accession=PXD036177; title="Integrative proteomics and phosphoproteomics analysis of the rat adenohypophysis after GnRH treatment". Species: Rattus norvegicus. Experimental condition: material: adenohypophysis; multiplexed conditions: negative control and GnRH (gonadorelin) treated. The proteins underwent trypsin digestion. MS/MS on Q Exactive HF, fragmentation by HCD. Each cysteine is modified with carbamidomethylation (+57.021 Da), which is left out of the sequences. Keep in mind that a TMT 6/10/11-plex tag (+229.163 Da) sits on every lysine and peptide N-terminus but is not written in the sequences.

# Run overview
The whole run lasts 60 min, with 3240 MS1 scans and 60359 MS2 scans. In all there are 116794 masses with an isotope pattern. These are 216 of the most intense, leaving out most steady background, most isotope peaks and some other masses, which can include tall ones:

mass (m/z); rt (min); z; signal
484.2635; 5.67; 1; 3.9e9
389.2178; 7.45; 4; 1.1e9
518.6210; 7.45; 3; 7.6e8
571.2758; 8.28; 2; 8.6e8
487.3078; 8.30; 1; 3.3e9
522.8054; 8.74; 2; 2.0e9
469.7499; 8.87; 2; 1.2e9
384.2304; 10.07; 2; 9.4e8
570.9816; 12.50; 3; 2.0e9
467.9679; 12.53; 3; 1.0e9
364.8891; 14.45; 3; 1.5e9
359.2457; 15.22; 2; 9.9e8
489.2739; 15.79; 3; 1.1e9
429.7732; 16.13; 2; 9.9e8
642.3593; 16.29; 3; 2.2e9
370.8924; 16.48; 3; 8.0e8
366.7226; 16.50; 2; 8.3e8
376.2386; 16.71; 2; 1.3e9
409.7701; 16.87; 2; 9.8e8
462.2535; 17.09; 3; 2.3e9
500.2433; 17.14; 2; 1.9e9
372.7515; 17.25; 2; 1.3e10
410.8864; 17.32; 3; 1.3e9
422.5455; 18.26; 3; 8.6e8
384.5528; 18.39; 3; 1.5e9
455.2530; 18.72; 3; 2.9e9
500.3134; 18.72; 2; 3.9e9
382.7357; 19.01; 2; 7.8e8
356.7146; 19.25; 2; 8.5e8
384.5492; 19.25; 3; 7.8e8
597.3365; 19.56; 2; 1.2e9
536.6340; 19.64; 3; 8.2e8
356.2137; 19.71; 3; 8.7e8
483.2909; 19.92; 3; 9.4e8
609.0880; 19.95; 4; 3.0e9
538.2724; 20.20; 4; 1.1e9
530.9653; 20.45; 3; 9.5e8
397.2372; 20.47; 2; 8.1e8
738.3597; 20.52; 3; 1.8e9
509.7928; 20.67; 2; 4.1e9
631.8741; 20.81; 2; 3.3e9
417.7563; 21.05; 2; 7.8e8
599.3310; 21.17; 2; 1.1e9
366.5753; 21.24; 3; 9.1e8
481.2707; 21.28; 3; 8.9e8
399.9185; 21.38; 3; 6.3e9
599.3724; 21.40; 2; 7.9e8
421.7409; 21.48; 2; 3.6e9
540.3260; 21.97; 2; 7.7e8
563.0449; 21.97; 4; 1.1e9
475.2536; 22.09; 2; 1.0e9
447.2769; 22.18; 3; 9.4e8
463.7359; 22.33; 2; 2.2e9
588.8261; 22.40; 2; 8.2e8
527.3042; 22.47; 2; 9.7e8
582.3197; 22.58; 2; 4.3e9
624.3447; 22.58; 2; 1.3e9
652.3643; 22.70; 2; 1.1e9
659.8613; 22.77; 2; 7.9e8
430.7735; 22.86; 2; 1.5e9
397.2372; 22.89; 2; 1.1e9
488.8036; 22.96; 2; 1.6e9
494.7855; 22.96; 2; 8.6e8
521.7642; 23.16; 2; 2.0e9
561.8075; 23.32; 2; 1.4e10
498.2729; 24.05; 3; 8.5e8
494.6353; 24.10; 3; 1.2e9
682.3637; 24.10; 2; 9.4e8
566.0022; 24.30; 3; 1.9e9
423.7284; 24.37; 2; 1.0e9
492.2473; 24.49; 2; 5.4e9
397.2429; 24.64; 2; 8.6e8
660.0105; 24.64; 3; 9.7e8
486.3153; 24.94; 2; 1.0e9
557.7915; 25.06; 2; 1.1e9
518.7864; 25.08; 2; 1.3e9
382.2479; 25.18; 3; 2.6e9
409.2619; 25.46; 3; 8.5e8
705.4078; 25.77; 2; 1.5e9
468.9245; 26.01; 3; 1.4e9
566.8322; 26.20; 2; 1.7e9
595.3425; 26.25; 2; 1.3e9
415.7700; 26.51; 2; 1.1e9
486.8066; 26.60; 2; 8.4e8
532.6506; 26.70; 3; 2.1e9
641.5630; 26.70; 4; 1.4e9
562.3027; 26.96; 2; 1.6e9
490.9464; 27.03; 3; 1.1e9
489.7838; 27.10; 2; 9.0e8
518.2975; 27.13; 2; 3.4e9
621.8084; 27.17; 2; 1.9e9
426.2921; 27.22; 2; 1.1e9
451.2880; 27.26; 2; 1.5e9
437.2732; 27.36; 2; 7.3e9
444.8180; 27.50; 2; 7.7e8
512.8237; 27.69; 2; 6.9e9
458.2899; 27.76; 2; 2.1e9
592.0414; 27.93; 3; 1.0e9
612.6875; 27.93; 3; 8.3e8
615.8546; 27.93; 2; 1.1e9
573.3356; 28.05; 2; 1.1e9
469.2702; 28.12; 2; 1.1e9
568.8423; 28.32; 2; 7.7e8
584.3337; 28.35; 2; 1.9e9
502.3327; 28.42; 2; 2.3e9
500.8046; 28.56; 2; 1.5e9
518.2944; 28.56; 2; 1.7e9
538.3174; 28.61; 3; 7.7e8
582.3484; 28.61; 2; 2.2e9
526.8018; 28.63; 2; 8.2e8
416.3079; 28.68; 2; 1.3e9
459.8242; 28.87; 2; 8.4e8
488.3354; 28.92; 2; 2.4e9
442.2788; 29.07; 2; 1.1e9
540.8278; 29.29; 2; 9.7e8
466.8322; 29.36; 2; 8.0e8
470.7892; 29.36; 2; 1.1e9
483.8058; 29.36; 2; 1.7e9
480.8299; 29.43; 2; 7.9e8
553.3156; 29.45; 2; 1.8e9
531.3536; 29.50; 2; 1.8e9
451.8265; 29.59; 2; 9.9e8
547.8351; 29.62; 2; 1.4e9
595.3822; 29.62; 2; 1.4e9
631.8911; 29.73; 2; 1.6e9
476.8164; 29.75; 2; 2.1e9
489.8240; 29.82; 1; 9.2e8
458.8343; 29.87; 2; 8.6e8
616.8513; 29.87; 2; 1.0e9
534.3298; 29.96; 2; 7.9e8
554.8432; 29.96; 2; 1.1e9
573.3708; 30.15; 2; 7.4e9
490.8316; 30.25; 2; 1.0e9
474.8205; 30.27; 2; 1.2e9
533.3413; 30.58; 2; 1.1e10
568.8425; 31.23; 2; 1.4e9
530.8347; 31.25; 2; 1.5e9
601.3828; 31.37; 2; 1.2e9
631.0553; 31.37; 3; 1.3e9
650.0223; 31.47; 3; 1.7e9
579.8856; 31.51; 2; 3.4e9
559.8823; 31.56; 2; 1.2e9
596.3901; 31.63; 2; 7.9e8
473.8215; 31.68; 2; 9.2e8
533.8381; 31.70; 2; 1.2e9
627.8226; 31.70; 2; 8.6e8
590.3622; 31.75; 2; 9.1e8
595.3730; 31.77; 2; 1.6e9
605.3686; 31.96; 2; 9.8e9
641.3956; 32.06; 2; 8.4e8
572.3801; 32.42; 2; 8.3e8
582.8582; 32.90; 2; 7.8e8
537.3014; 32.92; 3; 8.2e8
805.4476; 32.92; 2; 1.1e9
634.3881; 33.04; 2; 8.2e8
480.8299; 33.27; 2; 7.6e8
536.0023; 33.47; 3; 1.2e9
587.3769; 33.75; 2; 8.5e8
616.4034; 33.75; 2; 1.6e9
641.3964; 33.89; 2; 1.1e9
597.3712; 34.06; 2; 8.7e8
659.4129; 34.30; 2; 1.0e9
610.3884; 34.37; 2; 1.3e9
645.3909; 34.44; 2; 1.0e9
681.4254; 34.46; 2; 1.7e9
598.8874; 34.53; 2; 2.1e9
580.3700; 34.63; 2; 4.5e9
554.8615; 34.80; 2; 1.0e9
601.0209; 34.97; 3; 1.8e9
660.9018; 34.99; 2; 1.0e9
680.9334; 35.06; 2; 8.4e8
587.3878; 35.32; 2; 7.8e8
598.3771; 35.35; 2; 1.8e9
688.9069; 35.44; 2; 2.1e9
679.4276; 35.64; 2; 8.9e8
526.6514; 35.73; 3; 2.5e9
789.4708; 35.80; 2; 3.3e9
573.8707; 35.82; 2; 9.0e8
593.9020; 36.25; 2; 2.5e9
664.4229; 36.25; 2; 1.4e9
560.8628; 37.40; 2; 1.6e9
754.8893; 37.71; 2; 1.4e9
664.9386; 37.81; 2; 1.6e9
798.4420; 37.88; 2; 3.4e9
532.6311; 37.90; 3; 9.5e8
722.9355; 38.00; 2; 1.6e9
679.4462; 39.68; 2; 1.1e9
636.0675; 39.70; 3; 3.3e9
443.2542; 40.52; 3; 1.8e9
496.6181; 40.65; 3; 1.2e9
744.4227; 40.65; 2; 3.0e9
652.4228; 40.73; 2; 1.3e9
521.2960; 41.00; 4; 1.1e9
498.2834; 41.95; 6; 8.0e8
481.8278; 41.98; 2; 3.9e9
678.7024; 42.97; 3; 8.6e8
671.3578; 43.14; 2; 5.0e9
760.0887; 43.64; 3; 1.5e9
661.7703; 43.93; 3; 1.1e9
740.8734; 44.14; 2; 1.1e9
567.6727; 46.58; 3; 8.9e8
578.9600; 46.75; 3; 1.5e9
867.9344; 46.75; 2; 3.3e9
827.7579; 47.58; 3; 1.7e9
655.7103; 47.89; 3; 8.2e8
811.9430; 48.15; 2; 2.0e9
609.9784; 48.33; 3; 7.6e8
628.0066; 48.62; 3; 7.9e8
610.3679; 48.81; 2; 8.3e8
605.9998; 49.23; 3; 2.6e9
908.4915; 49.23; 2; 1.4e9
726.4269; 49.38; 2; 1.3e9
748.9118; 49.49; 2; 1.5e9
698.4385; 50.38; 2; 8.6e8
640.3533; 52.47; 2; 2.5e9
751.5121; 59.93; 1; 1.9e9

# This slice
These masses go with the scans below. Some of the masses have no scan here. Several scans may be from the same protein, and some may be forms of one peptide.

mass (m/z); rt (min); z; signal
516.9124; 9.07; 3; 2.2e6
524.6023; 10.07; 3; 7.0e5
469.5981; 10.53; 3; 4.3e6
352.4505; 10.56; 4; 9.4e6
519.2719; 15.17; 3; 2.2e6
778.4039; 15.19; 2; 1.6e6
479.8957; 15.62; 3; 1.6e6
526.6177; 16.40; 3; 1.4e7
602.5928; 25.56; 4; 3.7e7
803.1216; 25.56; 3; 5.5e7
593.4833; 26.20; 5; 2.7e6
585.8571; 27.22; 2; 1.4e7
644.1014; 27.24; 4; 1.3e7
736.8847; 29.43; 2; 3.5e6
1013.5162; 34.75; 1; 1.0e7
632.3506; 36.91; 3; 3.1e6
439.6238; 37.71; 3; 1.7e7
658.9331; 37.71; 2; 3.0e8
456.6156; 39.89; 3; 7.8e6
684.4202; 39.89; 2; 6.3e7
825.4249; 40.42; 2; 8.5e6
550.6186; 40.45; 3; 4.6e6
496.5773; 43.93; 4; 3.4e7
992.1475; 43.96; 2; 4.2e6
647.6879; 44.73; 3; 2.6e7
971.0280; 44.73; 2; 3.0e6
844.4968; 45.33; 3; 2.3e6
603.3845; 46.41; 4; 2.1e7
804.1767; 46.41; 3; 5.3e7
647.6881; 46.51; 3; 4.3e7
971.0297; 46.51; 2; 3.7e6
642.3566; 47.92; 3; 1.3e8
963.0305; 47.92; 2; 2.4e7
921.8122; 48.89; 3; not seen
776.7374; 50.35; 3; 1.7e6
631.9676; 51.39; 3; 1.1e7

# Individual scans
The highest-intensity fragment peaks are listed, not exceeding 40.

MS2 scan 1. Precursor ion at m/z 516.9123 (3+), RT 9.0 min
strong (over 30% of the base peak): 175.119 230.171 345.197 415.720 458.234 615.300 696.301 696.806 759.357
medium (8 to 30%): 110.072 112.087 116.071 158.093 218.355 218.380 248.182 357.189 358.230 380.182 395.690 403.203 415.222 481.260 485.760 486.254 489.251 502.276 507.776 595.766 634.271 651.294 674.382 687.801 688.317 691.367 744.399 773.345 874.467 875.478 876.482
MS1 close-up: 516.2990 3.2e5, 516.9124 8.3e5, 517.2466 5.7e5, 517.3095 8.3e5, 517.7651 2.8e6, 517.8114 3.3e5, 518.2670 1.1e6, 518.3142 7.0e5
Candidate sequences:
1. ECDRPCVNGGR (very high, 99%)
Source protein: Attractin (Atrn, Q99J86)
Ions assigned: imm R-NH3 at 112.087 | y1-NH3 at 158.093 | y1 at 175.119 | tag ion at 230.171 | y7++ at 380.182 | b4++ at 395.690 | y4 at 403.203 | y8++ at 458.234 | y5 at 502.276 | y10++ at 595.766 | b3 at 634.271 | y7 at 759.357 | b4-NH3 at 773.345

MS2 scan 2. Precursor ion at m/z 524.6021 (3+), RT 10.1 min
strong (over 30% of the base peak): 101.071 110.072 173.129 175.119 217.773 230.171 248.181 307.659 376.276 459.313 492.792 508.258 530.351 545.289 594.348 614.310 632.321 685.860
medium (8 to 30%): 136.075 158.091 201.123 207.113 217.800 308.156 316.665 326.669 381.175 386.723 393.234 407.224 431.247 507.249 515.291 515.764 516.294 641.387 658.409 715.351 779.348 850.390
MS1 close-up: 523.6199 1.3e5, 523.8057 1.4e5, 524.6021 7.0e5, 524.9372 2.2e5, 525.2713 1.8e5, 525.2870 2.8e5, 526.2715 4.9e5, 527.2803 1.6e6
Candidate sequences:
1. SNNSM[Oxidation]AQAM[Oxidation]K (very high, 99%)
Source protein: Charged multivesicular body protein 2A (Chmp2a, A0A8I5ZY10)
Ions assigned: imm Q at 101.071 | tag ion at 230.171 | y1 at 376.276 | b2 at 431.247 | y2-CH4SO at 459.313 | y3-CH4SO at 530.351 | b3 at 545.289 | y3 at 594.348 | b4-H2O at 614.310 | b4 at 632.321 | y4-CH4SO at 658.409 | b5 at 779.348 | b6 at 850.390

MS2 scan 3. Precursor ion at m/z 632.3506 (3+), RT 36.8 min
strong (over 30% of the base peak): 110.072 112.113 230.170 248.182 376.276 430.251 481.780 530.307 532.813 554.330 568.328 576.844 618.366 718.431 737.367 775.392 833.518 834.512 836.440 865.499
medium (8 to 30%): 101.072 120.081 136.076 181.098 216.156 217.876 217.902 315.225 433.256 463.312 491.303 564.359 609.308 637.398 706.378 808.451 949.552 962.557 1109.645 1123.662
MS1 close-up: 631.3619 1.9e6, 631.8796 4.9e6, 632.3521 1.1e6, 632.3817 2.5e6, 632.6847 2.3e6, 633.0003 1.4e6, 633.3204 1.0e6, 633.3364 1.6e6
Candidate sequences:
1. SYEQVPPPGFTSK (very high, 99%)
Source protein: Tight junction protein ZO-1 (Tjp1, A0A0G2K2P5)
Ions assigned: imm Q at 101.072 | imm F at 120.081 | imm Y at 136.076 | tag ion at 230.170 | y1 at 376.276 | y6++ at 433.256 | y2 at 463.312 | y7++ at 481.780 | y8++ at 530.307 | y3 at 564.359 | b3 at 609.308 | b4 at 737.367 | b5 at 836.440 | y6 at 865.499 | y7 at 962.557

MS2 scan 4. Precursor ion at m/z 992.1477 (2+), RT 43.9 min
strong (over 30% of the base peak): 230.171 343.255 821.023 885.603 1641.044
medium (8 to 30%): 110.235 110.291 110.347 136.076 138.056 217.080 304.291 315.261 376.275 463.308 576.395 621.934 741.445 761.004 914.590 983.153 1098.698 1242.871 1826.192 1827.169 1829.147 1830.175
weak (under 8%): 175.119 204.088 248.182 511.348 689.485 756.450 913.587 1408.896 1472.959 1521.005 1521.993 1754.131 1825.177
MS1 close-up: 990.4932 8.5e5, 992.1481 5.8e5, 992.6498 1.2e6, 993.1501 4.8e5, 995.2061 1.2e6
Candidate sequences:
1. LPATEKPVLLSK (very high, 99%)
Source protein: Hypoxia up-regulated protein 1 (Hyou1, Q63617)
Ions assigned: tag ion at 230.171 | a1 at 315.261 | b1 at 343.255 | y1 at 376.275 | y2 at 463.308 | b3 at 511.348 | y3 at 576.395 | y7++ at 621.934 | y4 at 689.485 | b5 at 741.445 | internal PATEK at 756.450 | b10++ at 761.004 | y11++ at 821.023 | y6 at 885.603 | p-H2O++ at 983.153 | b6 at 1098.698 | y7 at 1242.871 | y9 at 1472.959 | b10 at 1521.005 | y11 at 1641.044

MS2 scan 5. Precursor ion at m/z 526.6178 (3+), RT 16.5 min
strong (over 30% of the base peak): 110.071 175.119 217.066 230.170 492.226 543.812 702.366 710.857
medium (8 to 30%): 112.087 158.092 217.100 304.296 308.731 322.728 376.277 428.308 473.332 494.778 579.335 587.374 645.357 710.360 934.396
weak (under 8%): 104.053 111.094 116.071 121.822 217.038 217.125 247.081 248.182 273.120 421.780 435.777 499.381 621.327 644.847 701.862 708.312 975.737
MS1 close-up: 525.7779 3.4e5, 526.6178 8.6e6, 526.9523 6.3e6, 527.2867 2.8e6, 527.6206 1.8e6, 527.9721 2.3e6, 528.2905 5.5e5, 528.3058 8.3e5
Candidate sequences:
1. GKPETDAMDR (very high, 99%)
Source protein: Tight junction protein ZO-1 (Tjp1, A0A0G2K2P5)
Ions assigned: imm M at 104.053 | imm R-NH3 at 112.087 | y1-NH3 at 158.092 | y1 at 175.119 | tag ion at 230.170 | y2-NH3 at 273.120 | b2++ at 322.728 | b4++ at 435.777 | y4 at 492.226 | b6++ at 543.812 | b7++ at 579.335 | b8++ at 644.847 | b9++ at 702.366 | y8 at 934.396

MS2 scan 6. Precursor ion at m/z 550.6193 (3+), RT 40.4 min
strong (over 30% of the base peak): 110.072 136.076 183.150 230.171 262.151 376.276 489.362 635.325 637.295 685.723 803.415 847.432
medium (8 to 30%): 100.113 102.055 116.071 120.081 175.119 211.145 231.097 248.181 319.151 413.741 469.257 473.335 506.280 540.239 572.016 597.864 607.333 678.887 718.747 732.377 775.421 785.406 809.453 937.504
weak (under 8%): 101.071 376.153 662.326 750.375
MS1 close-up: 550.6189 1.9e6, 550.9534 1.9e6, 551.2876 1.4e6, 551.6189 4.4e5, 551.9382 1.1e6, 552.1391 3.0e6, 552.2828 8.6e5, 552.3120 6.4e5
Candidate sequences:
1. FEEPAPLPYDSR (very high, 99%)
Source protein: Tight junction protein ZO-1 (Tjp1, A0A0G2K2P5)
Ions assigned: imm E at 102.055 | imm F at 120.081 | imm Y at 136.076 | y1 at 175.119 | internal PL-CO at 183.150 | internal PL at 211.145 | tag ion at 230.171 | y2 at 262.151 | y5++ at 319.151 | internal PYD at 376.153 | b2 at 506.280 | y4 at 540.239 | a3 at 607.333 | b3 at 635.325 | y5 at 637.295 | b4 at 732.377 | y6 at 750.375 | a5 at 775.421 | b5-H2O at 785.406 | b5 at 803.415 | y7 at 847.432

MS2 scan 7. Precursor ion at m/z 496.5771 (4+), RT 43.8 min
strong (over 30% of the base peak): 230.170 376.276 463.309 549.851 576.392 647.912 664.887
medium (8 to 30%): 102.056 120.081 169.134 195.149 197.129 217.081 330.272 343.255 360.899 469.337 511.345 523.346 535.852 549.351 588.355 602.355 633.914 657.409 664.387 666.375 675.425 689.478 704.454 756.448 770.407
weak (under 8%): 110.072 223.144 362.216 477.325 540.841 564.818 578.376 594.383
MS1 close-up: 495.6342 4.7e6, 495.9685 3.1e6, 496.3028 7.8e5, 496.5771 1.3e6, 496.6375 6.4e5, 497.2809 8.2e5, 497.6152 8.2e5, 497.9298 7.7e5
The same neutral mass as scan 4, at another charge and at about the same time. The peaks in common include scan 4's b1, b3, y1, y2, y3 and y4.
Candidate sequences:
1. LPATEKPVLLSK (very high, 99%)
Source protein: Hypoxia up-regulated protein 1 (Hyou1, Q63617)
Ions assigned: imm E at 102.056 | internal PV-CO at 169.134 | internal PV at 197.129 | tag ion at 230.170 | b1 at 343.255 | y1 at 376.276 | y2 at 463.309 | b3 at 511.345 | b6-H2O++ at 540.841 | b6++ at 549.851 | y3 at 576.392 | internal TEK at 588.355 | b4-H2O at 594.383 | b8++ at 647.912 | y4 at 689.478 | b9++ at 704.454 | internal PATEK at 756.448

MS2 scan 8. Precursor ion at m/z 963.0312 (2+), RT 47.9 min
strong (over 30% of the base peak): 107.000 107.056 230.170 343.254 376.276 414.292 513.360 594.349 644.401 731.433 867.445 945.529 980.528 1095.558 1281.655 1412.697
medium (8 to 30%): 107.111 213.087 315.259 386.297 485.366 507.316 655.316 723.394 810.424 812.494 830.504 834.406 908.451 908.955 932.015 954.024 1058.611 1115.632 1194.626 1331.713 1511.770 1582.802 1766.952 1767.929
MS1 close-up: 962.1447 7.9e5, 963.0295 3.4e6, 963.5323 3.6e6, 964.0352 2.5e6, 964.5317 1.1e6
Candidate sequences:
1. LAVMSVDLGSESMK (very high, 99%)
Source protein: Hypoxia up-regulated protein 1 (Hyou1, Q63617)
Ions assigned: tag ion at 230.170 | a1 at 315.259 | b1 at 343.254 | y1 at 376.276 | a2 at 386.297 | b2 at 414.292 | a3 at 485.366 | y2 at 507.316 | b3 at 513.360 | y3 at 594.349 | b4 at 644.401 | y4 at 723.394 | b5 at 731.433 | y5 at 810.424 | b6-H2O at 812.494 | b6 at 830.504 | y6 at 867.445 | b7 at 945.529 | p-H2O++ at 954.024 | y7 at 980.528 | b8 at 1058.611 | y8 at 1095.558 | b9 at 1115.632 | y9 at 1194.626 | y10 at 1281.655 | b11 at 1331.713 | y11 at 1412.697 | y12 at 1511.770 | y13 at 1582.802

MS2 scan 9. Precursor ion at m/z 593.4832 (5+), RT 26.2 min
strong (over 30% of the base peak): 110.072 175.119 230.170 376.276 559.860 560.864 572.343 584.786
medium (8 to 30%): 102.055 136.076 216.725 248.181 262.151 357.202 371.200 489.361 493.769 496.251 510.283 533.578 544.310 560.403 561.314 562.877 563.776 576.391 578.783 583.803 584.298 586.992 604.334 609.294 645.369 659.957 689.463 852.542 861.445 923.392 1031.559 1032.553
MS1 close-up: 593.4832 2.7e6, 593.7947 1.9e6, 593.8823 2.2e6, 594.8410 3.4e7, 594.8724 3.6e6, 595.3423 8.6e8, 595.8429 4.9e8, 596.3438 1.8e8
Candidate sequences:
1. LCTHYSPEHEDYTDCHEALK (high, 90%)
Source protein: FERM, ARHGEF and pleckstrin domain-containing protein 2 (Farp2, D3ZFK8)
Ions assigned: imm E at 102.055 | imm H at 110.072 | imm Y at 136.076 | tag ion at 230.170 | b4++ at 371.200 | y1 at 376.276 | y2 at 489.361 | y6++ at 493.769 | b6++ at 496.251 | b11+++ at 533.578 | y3 at 560.403 | b3 at 604.334 | b8++ at 609.294 | b14+++ at 659.957

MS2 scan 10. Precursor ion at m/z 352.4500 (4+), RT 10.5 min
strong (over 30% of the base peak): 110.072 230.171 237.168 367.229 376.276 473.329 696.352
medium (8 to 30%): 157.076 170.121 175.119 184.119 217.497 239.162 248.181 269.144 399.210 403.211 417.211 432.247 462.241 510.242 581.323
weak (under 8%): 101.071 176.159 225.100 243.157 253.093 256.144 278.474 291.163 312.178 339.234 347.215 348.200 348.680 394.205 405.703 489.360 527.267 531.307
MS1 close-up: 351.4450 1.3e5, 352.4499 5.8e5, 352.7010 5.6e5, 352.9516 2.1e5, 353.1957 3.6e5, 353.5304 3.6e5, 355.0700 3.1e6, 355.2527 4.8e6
Candidate sequences:
1. HVDDHTPK (very high, 99%)
Source protein: Tight junction protein ZO-1 (Tjp1, A0A0G2K2P5)
Ions assigned: imm H at 110.072 | b1++ at 184.119 | internal DH-CO at 225.100 | tag ion at 230.171 | y2++ at 237.168 | internal DH at 253.093 | b5+++ at 278.474 | b3++ at 291.163 | a1 at 339.234 | y4-H2O++ at 347.215 | b4++ at 348.680 | b1 at 367.229 | y1 at 376.276 | b5++ at 417.211 | y6-H2O++ at 462.241 | y2 at 473.329 | b3 at 581.323 | b4 at 696.352

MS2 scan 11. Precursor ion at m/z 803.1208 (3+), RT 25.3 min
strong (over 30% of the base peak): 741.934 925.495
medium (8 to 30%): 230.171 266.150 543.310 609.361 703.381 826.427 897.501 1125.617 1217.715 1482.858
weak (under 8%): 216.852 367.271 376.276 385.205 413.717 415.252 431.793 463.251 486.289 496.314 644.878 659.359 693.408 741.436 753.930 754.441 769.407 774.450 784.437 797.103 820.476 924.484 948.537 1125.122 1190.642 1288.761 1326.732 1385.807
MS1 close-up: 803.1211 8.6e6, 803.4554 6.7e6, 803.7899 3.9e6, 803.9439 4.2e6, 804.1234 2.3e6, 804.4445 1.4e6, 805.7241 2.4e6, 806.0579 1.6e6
Candidate sequences:
1. GQAGPEGVPPAPEEEKK (very high, 99%)
Source protein: Hypoxia up-regulated protein 1 (Hyou1, Q63617)
Ions assigned: tag ion at 230.171 | internal PPA at 266.150 | y2++ at 367.271 | y1 at 376.276 | b2 at 415.252 | y3++ at 431.793 | b3 at 486.289 | y4++ at 496.314 | b4 at 543.310 | y6++ at 609.361 | y7++ at 644.878 | y8++ at 693.408 | y9++ at 741.934 | b6 at 769.407 | b7 at 826.427 | a8 at 897.501 | b8 at 925.495 | b11 at 1190.642 | y6 at 1217.715 | y7 at 1288.761 | y8 at 1385.807 | y9 at 1482.858

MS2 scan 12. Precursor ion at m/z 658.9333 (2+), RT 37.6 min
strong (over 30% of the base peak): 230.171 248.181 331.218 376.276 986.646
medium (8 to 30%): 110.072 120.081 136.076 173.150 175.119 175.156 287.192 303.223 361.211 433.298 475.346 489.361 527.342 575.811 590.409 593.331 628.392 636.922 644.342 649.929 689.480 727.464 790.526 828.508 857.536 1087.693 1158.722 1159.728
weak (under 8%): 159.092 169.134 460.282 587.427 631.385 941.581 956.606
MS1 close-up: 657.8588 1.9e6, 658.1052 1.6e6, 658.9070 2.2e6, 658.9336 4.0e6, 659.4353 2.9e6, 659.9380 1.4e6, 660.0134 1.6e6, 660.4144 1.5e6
Candidate sequences:
1. TPVTVTLK (very high, 99%)
Source protein: Hypoxia up-regulated protein 1 (Hyou1, Q63617)
Ions assigned: tag ion at 230.171 | a1 at 303.223 | b1 at 331.218 | y1 at 376.276 | y2 at 489.361 | b3 at 527.342 | y3 at 590.409 | b4 at 628.392 | p-H2O++ at 649.929 | y4 at 689.480 | b5 at 727.464 | y5 at 790.526 | b6 at 828.508 | b7 at 941.581 | y7 at 986.646

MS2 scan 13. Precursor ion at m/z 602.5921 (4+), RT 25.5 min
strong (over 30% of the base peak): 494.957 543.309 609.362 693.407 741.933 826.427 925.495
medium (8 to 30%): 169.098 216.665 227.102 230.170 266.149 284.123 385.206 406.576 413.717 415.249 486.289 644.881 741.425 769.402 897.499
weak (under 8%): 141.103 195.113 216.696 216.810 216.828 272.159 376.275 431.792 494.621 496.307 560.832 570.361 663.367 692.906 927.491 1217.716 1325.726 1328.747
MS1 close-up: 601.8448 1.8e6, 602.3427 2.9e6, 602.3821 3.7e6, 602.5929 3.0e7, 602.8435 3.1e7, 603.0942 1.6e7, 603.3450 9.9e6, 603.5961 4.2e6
The same neutral mass as scan 11, in a different charge state and at about the same time. Recurring here: that scan's b8, y1, y3++, y6, y6++, y7++, y8++ and y9++.
Candidate sequences:
1. GQAGPEGVPPAPEEEKK (very high, 99%)
Source protein: Hypoxia up-regulated protein 1 (Hyou1, Q63617)
Ions assigned: internal PA-CO at 141.103 | internal PA at 169.098 | internal PP at 195.113 | internal PE at 227.102 | tag ion at 230.170 | internal PPA at 266.149 | internal GPE at 284.123 | y1 at 376.275 | y6+++ at 406.576 | b2 at 415.249 | y3++ at 431.792 | b3 at 486.289 | y9+++ at 494.957 | b4 at 543.309 | y5++ at 560.832 | y6++ at 609.362 | y7++ at 644.881 | y8++ at 693.407 | y9++ at 741.933 | b6 at 769.402 | b7 at 826.427 | a8 at 897.499 | b8 at 925.495 | y6 at 1217.716

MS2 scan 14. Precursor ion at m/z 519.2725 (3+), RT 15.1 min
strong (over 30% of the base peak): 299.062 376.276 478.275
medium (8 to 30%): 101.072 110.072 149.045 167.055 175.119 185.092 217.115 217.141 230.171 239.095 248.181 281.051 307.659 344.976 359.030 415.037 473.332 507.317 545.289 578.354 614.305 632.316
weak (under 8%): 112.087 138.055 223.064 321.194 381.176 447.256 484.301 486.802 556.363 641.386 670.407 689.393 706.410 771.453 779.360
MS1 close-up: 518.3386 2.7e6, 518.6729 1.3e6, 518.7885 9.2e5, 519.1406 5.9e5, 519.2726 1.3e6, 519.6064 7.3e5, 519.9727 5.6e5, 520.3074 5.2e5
Compared with scan 2, the neutral mass is about 15.99 Da lighter. The peaks in common include that scan's b3, b4, b5 and y1. Shifted by that mass: that scan's y3 to 578.354.
Candidate sequences:
1. SNNSM[Oxidation]AQAMK (very high, 99%)
Source protein: Charged multivesicular body protein 2A (Chmp2a, A0A8I5ZY10)
Ions assigned: imm Q at 101.072 | tag ion at 230.171 | y1 at 376.276 | y2 at 507.317 | b3 at 545.289 | y3 at 578.354 | b4-H2O at 614.305 | b4 at 632.316 | y4-NH3 at 689.393 | y4 at 706.410 | b5 at 779.360

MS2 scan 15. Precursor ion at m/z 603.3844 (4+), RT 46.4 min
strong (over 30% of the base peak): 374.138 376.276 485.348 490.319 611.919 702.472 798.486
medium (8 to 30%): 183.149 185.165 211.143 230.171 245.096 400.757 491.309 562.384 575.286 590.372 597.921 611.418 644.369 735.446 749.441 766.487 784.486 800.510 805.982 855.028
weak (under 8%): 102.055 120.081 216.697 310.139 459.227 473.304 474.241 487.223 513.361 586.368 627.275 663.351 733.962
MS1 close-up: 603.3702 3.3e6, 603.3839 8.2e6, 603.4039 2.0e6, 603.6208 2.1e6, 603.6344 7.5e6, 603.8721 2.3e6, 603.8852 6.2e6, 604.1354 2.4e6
Candidate sequences:
1. VAIVKPGVPM[Oxidation]EIVLNK (very high, 99%)
Source protein: Hypoxia up-regulated protein 1 (Hyou1, Q63617)
Ions assigned: imm E at 102.055 | tag ion at 230.171 | internal PM[Oxidation] at 245.096 | internal PM[Oxidation]E at 374.138 | y1 at 376.276 | b5++ at 485.348 | internal PM[Oxidation]EI at 487.223 | y2 at 490.319 | b3 at 513.361 | b7++ at 562.384 | b8++ at 611.919 | y4 at 702.472 | b10++ at 733.962 | b11++ at 798.486 | b12++ at 855.028

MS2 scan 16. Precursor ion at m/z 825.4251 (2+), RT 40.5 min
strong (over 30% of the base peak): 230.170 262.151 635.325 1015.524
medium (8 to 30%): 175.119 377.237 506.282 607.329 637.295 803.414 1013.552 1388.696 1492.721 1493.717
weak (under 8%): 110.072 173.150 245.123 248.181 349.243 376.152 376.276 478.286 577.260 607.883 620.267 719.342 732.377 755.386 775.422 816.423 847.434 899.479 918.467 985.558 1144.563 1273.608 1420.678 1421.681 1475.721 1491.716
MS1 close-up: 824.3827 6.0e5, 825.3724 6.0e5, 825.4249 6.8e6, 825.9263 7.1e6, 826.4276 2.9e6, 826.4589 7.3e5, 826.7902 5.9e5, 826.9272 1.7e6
The same neutral mass as scan 6, in a different charge state and at about the same time. Recurring here: that scan's b2, b3, b4, b5, y1, y2, y5 and y7.
Candidate sequences:
1. FEEPAPLPYDSR (very high, 99%)
Source protein: Tight junction protein ZO-1 (Tjp1, A0A0G2K2P5)
Ions assigned: y1 at 175.119 | tag ion at 230.170 | y2-NH3 at 245.123 | y2 at 262.151 | a1 at 349.243 | internal PYD at 376.152 | b1 at 377.237 | a2 at 478.286 | b2 at 506.282 | a3 at 607.329 | y5-NH3 at 620.267 | b3 at 635.325 | y5 at 637.295 | b4 at 732.377 | a5 at 775.422 | b5 at 803.414 | p-H2O++ at 816.423 | y7 at 847.434 | y8 at 918.467 | a7 at 985.558 | b7 at 1013.552 | y9 at 1015.524 | y10 at 1144.563 | y11 at 1273.608 | b10 at 1388.696 | b11 at 1475.721

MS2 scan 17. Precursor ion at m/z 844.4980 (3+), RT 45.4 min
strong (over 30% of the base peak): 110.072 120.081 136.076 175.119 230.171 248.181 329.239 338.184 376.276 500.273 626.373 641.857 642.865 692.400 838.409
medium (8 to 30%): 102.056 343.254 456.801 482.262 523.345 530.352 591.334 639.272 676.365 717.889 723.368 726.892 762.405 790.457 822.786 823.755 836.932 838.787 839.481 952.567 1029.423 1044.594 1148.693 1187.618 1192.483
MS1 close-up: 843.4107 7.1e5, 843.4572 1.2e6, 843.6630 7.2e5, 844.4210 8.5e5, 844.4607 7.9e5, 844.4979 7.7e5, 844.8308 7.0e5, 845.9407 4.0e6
Candidate sequences:
1. LKPDEGGEVPVLNVSYK (very high, 99%)
Source protein: ATP-binding cassette sub-family E member 1 (Abce1, A6IYH8)
Ions assigned: imm E at 102.056 | imm Y at 136.076 | tag ion at 230.171 | b1 at 343.254 | y1 at 376.276 | b4++ at 456.801 | y3 at 626.373 | b8++ at 642.865 | b9++ at 692.400 | b11++ at 790.457 | y5 at 839.481 | y6 at 952.567 | y8 at 1148.693

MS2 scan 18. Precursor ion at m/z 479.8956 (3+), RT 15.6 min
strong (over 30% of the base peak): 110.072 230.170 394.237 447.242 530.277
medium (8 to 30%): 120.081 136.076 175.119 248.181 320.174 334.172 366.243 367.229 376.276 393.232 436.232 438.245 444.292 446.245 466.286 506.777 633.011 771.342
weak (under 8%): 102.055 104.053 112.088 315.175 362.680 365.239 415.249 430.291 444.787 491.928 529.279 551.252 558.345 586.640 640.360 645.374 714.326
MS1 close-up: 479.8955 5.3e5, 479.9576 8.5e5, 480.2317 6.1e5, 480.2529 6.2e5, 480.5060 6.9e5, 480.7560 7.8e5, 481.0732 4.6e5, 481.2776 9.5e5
Candidate sequences:
1. ANDHGYDNFR (very high, 99%)
Source protein: Endothelin receptor type B (Ednrb, P21451)
Ions assigned: imm H at 110.072 | imm R-NH3 at 112.088 | imm F at 120.081 | imm Y at 136.076 | y1 at 175.119 | tag ion at 230.170 | b4++ at 334.172 | b5++ at 362.680 | b2 at 415.249 | y3 at 436.232 | b3 at 530.277 | y4 at 551.252 | y5 at 714.326 | y6 at 771.342

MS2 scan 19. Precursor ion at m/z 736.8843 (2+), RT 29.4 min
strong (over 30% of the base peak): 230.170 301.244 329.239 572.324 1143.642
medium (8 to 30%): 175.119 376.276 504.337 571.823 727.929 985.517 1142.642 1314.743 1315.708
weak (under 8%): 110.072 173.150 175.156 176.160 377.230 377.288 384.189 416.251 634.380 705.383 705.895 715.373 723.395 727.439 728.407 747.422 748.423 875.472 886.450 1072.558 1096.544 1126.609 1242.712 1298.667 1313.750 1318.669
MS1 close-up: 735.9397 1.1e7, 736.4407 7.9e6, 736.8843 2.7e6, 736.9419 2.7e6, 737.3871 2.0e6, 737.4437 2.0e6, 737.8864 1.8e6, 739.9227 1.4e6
Candidate sequences:
1. FSSTAYVSPER (high, 90%)
Source protein: Mixed lineage kinase domain-like protein (Mlkl, A6IZ87)
Ions assigned: y1 at 175.119 | tag ion at 230.170 | y3-NH3 at 384.189 | b5-H2O at 705.383 | b5 at 723.395 | b6 at 886.450 | b7 at 985.517 | b8 at 1072.558 | y10 at 1096.544 | b10 at 1298.667

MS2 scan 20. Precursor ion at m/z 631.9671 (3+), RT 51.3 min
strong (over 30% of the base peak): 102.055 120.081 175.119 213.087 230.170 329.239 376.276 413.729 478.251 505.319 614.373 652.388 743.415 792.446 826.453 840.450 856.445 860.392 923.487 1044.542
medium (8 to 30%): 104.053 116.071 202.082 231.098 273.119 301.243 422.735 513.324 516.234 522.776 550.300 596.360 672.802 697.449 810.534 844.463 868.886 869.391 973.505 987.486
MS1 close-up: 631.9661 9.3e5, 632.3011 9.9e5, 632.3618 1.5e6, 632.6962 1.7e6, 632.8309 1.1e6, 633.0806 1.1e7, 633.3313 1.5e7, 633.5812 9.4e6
Candidate sequences:
1. VEFEELCADLFDR with a sodium ion in place of a proton (+21.982 Da) (unlocalised) (very low, 35%)
Source protein: Hypoxia up-regulated protein 1 (Hyou1, Q63617), if the peptide is right
Ions assigned: imm E at 102.055 | imm F at 120.081 | y1 at 175.119 | tag ion at 230.170 | y2-NH3 at 273.119 | a1 at 301.243 | b1 at 329.239 | y8++ at 516.234 | y4 at 550.300

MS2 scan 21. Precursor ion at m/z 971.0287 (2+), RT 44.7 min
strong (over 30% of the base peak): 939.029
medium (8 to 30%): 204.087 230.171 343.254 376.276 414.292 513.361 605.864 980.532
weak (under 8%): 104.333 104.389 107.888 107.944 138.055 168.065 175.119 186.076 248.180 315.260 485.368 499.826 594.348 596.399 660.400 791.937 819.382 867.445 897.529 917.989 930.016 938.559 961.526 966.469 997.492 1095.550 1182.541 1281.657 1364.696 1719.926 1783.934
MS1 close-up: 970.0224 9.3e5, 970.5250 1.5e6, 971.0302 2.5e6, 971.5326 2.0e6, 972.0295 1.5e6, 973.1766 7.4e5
Against scan 8, this peptide measures about 15.99 Da heavier. Shared peaks include that scan's b2, b3, y1, y3, y6, y7, y8 and y10. Moved by the same mass: scan 8's b4 to 660.400, b7 to 961.526.
Candidate sequences:
1. LAVM[Oxidation]SVDLGSESMK (very high, 99%)
Source protein: Hypoxia up-regulated protein 1 (Hyou1, Q63617)
Ions assigned: tag ion at 230.171 | a1 at 315.260 | b1 at 343.254 | y1 at 376.276 | b2 at 414.292 | a3 at 485.368 | b3 at 513.361 | y3 at 594.348 | b4-CH4SO at 596.399 | b4 at 660.400 | y6 at 867.445 | b7-CH4SO at 897.529 | p-CH4SO++ at 939.029 | b7 at 961.526 | y7 at 980.532 | y8 at 1095.550 | y10 at 1281.657 | y11-CH4SO at 1364.696

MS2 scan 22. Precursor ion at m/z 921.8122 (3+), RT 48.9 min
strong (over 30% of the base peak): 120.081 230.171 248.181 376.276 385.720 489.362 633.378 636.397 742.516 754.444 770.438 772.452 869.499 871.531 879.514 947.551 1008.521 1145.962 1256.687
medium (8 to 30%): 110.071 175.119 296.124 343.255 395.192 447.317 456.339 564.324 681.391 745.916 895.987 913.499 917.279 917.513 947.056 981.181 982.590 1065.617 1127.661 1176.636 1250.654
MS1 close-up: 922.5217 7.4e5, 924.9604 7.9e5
Candidate sequences:
1. LSATSTW[Dioxidation]LEDEGFGATTVM[Oxidation]LK (low, 40%)
Source protein: Hypoxia up-regulated protein 1 (Hyou1, Q63617), if the peptide is right
Ions assigned: imm F at 120.081 | tag ion at 230.171 | b1 at 343.255 | y1 at 376.276 | y2 at 489.362 | y3 at 636.397 | b7 at 1008.521 | y8 at 1065.617 | b9 at 1250.654

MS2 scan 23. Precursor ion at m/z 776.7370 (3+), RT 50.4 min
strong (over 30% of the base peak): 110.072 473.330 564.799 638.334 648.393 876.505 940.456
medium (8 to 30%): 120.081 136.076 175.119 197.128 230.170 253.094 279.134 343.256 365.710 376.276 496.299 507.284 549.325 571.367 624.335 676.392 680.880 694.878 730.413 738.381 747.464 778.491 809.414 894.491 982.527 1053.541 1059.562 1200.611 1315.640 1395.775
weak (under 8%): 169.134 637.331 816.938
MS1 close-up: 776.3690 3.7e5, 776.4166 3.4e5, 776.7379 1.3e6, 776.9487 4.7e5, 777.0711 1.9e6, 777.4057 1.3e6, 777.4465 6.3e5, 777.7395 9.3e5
Candidate sequences:
1. TAFVVEHDFIMATYLADR (very high, 99%)
Source protein: ATP-binding cassette sub-family E member 1 (Abce1, A6IYH8)
Ions assigned: imm H at 110.072 | imm F at 120.081 | imm Y at 136.076 | y1 at 175.119 | tag ion at 230.170 | internal HD at 253.094 | b7++ at 507.284 | b3 at 549.325 | b8++ at 564.799 | y5 at 637.331 | b9++ at 638.334 | b4 at 648.393 | b10++ at 694.878 | y6 at 738.381 | b5 at 747.464 | y7 at 809.414 | b6 at 876.505 | y8 at 940.456 | y9 at 1053.541 | y10 at 1200.611 | y11 at 1315.640

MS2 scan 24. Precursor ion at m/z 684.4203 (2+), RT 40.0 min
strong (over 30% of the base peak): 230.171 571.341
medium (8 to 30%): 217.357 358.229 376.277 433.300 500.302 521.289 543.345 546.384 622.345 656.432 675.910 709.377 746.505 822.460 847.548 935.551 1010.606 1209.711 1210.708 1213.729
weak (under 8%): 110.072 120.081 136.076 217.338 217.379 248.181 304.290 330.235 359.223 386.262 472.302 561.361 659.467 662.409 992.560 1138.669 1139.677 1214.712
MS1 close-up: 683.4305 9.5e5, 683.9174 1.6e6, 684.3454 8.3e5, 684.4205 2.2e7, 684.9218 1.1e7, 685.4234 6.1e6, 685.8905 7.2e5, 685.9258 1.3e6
Candidate sequences:
1. QYTSLLGK (very high, 99%)
Source protein: Diablo IAP-binding mitochondrial protein (Diablo, A6J143)
Ions assigned: imm Y at 136.076 | tag ion at 230.171 | y4++ at 330.235 | b1 at 358.229 | y1 at 376.277 | y2 at 433.300 | b2 at 521.289 | y3 at 546.384 | b3 at 622.345 | y4 at 659.467 | p-NH3++ at 675.910 | b4 at 709.377 | y5 at 746.505 | b5 at 822.460 | y6 at 847.548 | b6 at 935.551 | b7 at 992.560 | y7 at 1010.606

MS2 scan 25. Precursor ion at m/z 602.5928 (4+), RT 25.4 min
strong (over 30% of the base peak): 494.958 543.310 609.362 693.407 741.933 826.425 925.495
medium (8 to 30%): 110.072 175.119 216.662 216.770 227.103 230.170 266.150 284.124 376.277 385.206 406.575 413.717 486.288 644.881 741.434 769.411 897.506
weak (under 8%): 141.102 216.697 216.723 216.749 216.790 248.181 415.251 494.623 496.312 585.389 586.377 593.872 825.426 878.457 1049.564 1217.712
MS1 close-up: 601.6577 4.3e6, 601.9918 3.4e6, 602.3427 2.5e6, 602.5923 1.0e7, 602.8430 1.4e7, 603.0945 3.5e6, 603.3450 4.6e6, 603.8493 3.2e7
Same neutral mass as scan 11, at another charge and at about the same time. Shared peaks include scan 11's b8, y1, y4++, y6, y6++, y7++, y8++ and y9++.
Candidate sequences:
1. GQAGPEGVPPAPEEEKK (very high, 99%)
Source protein: Hypoxia up-regulated protein 1 (Hyou1, Q63617)
Ions assigned: internal PE at 227.103 | tag ion at 230.170 | internal PPA at 266.150 | internal GPE at 284.124 | y1 at 376.277 | y6+++ at 406.575 | b2 at 415.251 | b3 at 486.288 | y9+++ at 494.958 | y4++ at 496.312 | b4 at 543.310 | y6++ at 609.362 | y7++ at 644.881 | y8++ at 693.407 | y9++ at 741.933 | b6 at 769.411 | b7 at 826.425 | a8 at 897.506 | b8 at 925.495 | y6 at 1217.712

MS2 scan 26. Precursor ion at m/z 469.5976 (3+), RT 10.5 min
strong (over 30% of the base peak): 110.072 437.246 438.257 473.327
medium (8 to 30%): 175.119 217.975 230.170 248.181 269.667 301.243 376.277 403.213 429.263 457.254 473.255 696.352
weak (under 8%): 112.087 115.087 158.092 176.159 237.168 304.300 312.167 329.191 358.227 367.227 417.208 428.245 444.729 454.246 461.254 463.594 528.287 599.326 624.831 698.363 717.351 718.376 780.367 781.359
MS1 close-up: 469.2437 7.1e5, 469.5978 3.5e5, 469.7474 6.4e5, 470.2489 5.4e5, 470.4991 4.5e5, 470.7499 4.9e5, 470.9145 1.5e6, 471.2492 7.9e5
The same neutral mass as scan 10, at another charge and at about the same time. The peaks in common include scan 10's b1, b4, b5++, y1, y2 and y2++.
Candidate sequences:
1. HVDDHTPK (very high, 98%)
Source protein: Tight junction protein ZO-1 (Tjp1, A0A0G2K2P5)
Ions assigned: imm H at 110.072 | tag ion at 230.170 | y2++ at 237.168 | b1 at 367.227 | y1 at 376.277 | b5++ at 417.208 | p-H2O+++ at 463.594 | y2 at 473.327 | b4 at 696.352

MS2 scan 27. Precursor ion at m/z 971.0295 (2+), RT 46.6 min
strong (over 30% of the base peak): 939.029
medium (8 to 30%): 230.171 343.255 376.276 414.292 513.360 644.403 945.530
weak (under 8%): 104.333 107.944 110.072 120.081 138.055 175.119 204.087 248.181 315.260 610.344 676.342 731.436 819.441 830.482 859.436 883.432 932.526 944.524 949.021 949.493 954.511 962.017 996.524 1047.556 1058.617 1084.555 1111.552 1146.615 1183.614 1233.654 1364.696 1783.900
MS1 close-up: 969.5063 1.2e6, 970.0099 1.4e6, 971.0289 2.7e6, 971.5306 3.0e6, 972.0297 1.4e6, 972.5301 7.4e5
Same precursor as scan 21, but 2 min later. A modification may sit on another residue here, which would move the fragments between the two sites. The peaks in common include that scan's b1, b2, b3 and y1.
Candidate sequences:
1. LAVMSVDLGSESM[Oxidation]K (very high, 99%)
Source protein: Hypoxia up-regulated protein 1 (Hyou1, Q63617)
Ions assigned: tag ion at 230.171 | a1 at 315.260 | b1 at 343.255 | y1 at 376.276 | b2 at 414.292 | b3 at 513.360 | y3 at 610.344 | b4 at 644.403 | b5 at 731.436 | y6-CH4SO at 819.441 | y6 at 883.432 | y7-CH4SO at 932.526 | p-CH4SO++ at 939.029 | b7 at 945.530 | p-H2O++ at 962.017 | y7 at 996.524 | y8-CH4SO at 1047.556 | b8 at 1058.617 | y8 at 1111.552 | y9-CH4SO at 1146.615 | y10-CH4SO at 1233.654 | y11-CH4SO at 1364.696

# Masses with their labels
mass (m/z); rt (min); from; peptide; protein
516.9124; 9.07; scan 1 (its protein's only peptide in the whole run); ECDRPCVNGGR; Atrn (rests on one peptide)
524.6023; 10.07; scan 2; SNNSM[Oxidation]AQAM[Oxidation]K; Chmp2a
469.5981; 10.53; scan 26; HVDDHTPK; Tjp1
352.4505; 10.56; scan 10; HVDDHTPK; Tjp1
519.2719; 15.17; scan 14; SNNSM[Oxidation]AQAMK; Chmp2a
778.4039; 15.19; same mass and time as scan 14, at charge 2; SNNSM[Oxidation]AQAMK; Chmp2a
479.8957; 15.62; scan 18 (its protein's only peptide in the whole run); ANDHGYDNFR; Ednrb (rests on one peptide)
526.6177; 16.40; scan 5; GKPETDAMDR; Tjp1
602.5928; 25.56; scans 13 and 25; GQAGPEGVPPAPEEEKK; Hyou1
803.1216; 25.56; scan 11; GQAGPEGVPPAPEEEKK; Hyou1
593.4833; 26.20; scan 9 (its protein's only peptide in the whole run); LCTHYSPEHEDYTDCHEALK; Farp2 (rests on one peptide)
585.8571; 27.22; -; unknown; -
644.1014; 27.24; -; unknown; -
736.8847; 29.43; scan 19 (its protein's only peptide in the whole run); FSSTAYVSPER; Mlkl (rests on one peptide)
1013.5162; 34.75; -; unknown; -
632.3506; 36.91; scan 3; SYEQVPPPGFTSK; Tjp1
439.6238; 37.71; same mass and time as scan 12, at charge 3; TPVTVTLK; Hyou1
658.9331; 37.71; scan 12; TPVTVTLK; Hyou1
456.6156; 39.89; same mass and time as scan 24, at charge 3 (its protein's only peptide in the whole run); QYTSLLGK; Diablo (rests on one peptide)
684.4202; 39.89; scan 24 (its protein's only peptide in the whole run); QYTSLLGK; Diablo (rests on one peptide)
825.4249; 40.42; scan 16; FEEPAPLPYDSR; Tjp1
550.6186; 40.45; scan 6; FEEPAPLPYDSR; Tjp1
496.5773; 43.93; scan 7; LPATEKPVLLSK; Hyou1
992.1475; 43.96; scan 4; LPATEKPVLLSK; Hyou1
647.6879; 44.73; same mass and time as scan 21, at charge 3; LAVM[Oxidation]SVDLGSESMK; Hyou1
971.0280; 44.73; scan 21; LAVM[Oxidation]SVDLGSESMK; Hyou1
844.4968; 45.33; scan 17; LKPDEGGEVPVLNVSYK; Abce1
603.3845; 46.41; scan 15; VAIVKPGVPM[Oxidation]EIVLNK; Hyou1
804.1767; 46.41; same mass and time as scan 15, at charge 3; VAIVKPGVPM[Oxidation]EIVLNK; Hyou1
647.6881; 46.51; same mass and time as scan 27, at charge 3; LAVMSVDLGSESM[Oxidation]K; Hyou1
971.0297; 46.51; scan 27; LAVMSVDLGSESM[Oxidation]K; Hyou1
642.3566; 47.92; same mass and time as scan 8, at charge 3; LAVMSVDLGSESMK; Hyou1
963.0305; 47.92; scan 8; LAVMSVDLGSESMK; Hyou1
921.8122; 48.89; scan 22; LSATSTW[Dioxidation]LEDEGFGATTVM[Oxidation]LK (only a guess); Hyou1, if the peptide is right
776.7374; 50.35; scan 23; TAFVVEHDFIMATYLADR; Abce1
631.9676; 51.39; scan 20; VEFEELCADLFDR, carrying a sodium ion in place of a proton (+21.982 Da) at an undetermined site (only a guess); Hyou1, if the peptide is right

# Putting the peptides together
- Scans 3, 5, 6, 10, 16 and 26: 4 peptides of Tight junction protein ZO-1 (Tjp1, A0A0G2K2P5). These scans cover residues 358-365, 1131-1142, 1197-1209 and 1401-1410 of its 1765 residues.
- Scans 4, 7, 8, 11, 12, 13, 15, 21, 25 and 27: 5 peptides of Hypoxia up-regulated protein 1 (Hyou1, Q63617). These scans cover residues 33-62, 68-75, 670-686 and 878-889 of its 999 residues. Scans 20 and 22 may belong here too.
- Scans 17 and 23: 2 peptides of ATP-binding cassette sub-family E member 1 (Abce1, A6IYH8). These scans cover residues 396-412 and 514-531 of its 599 residues.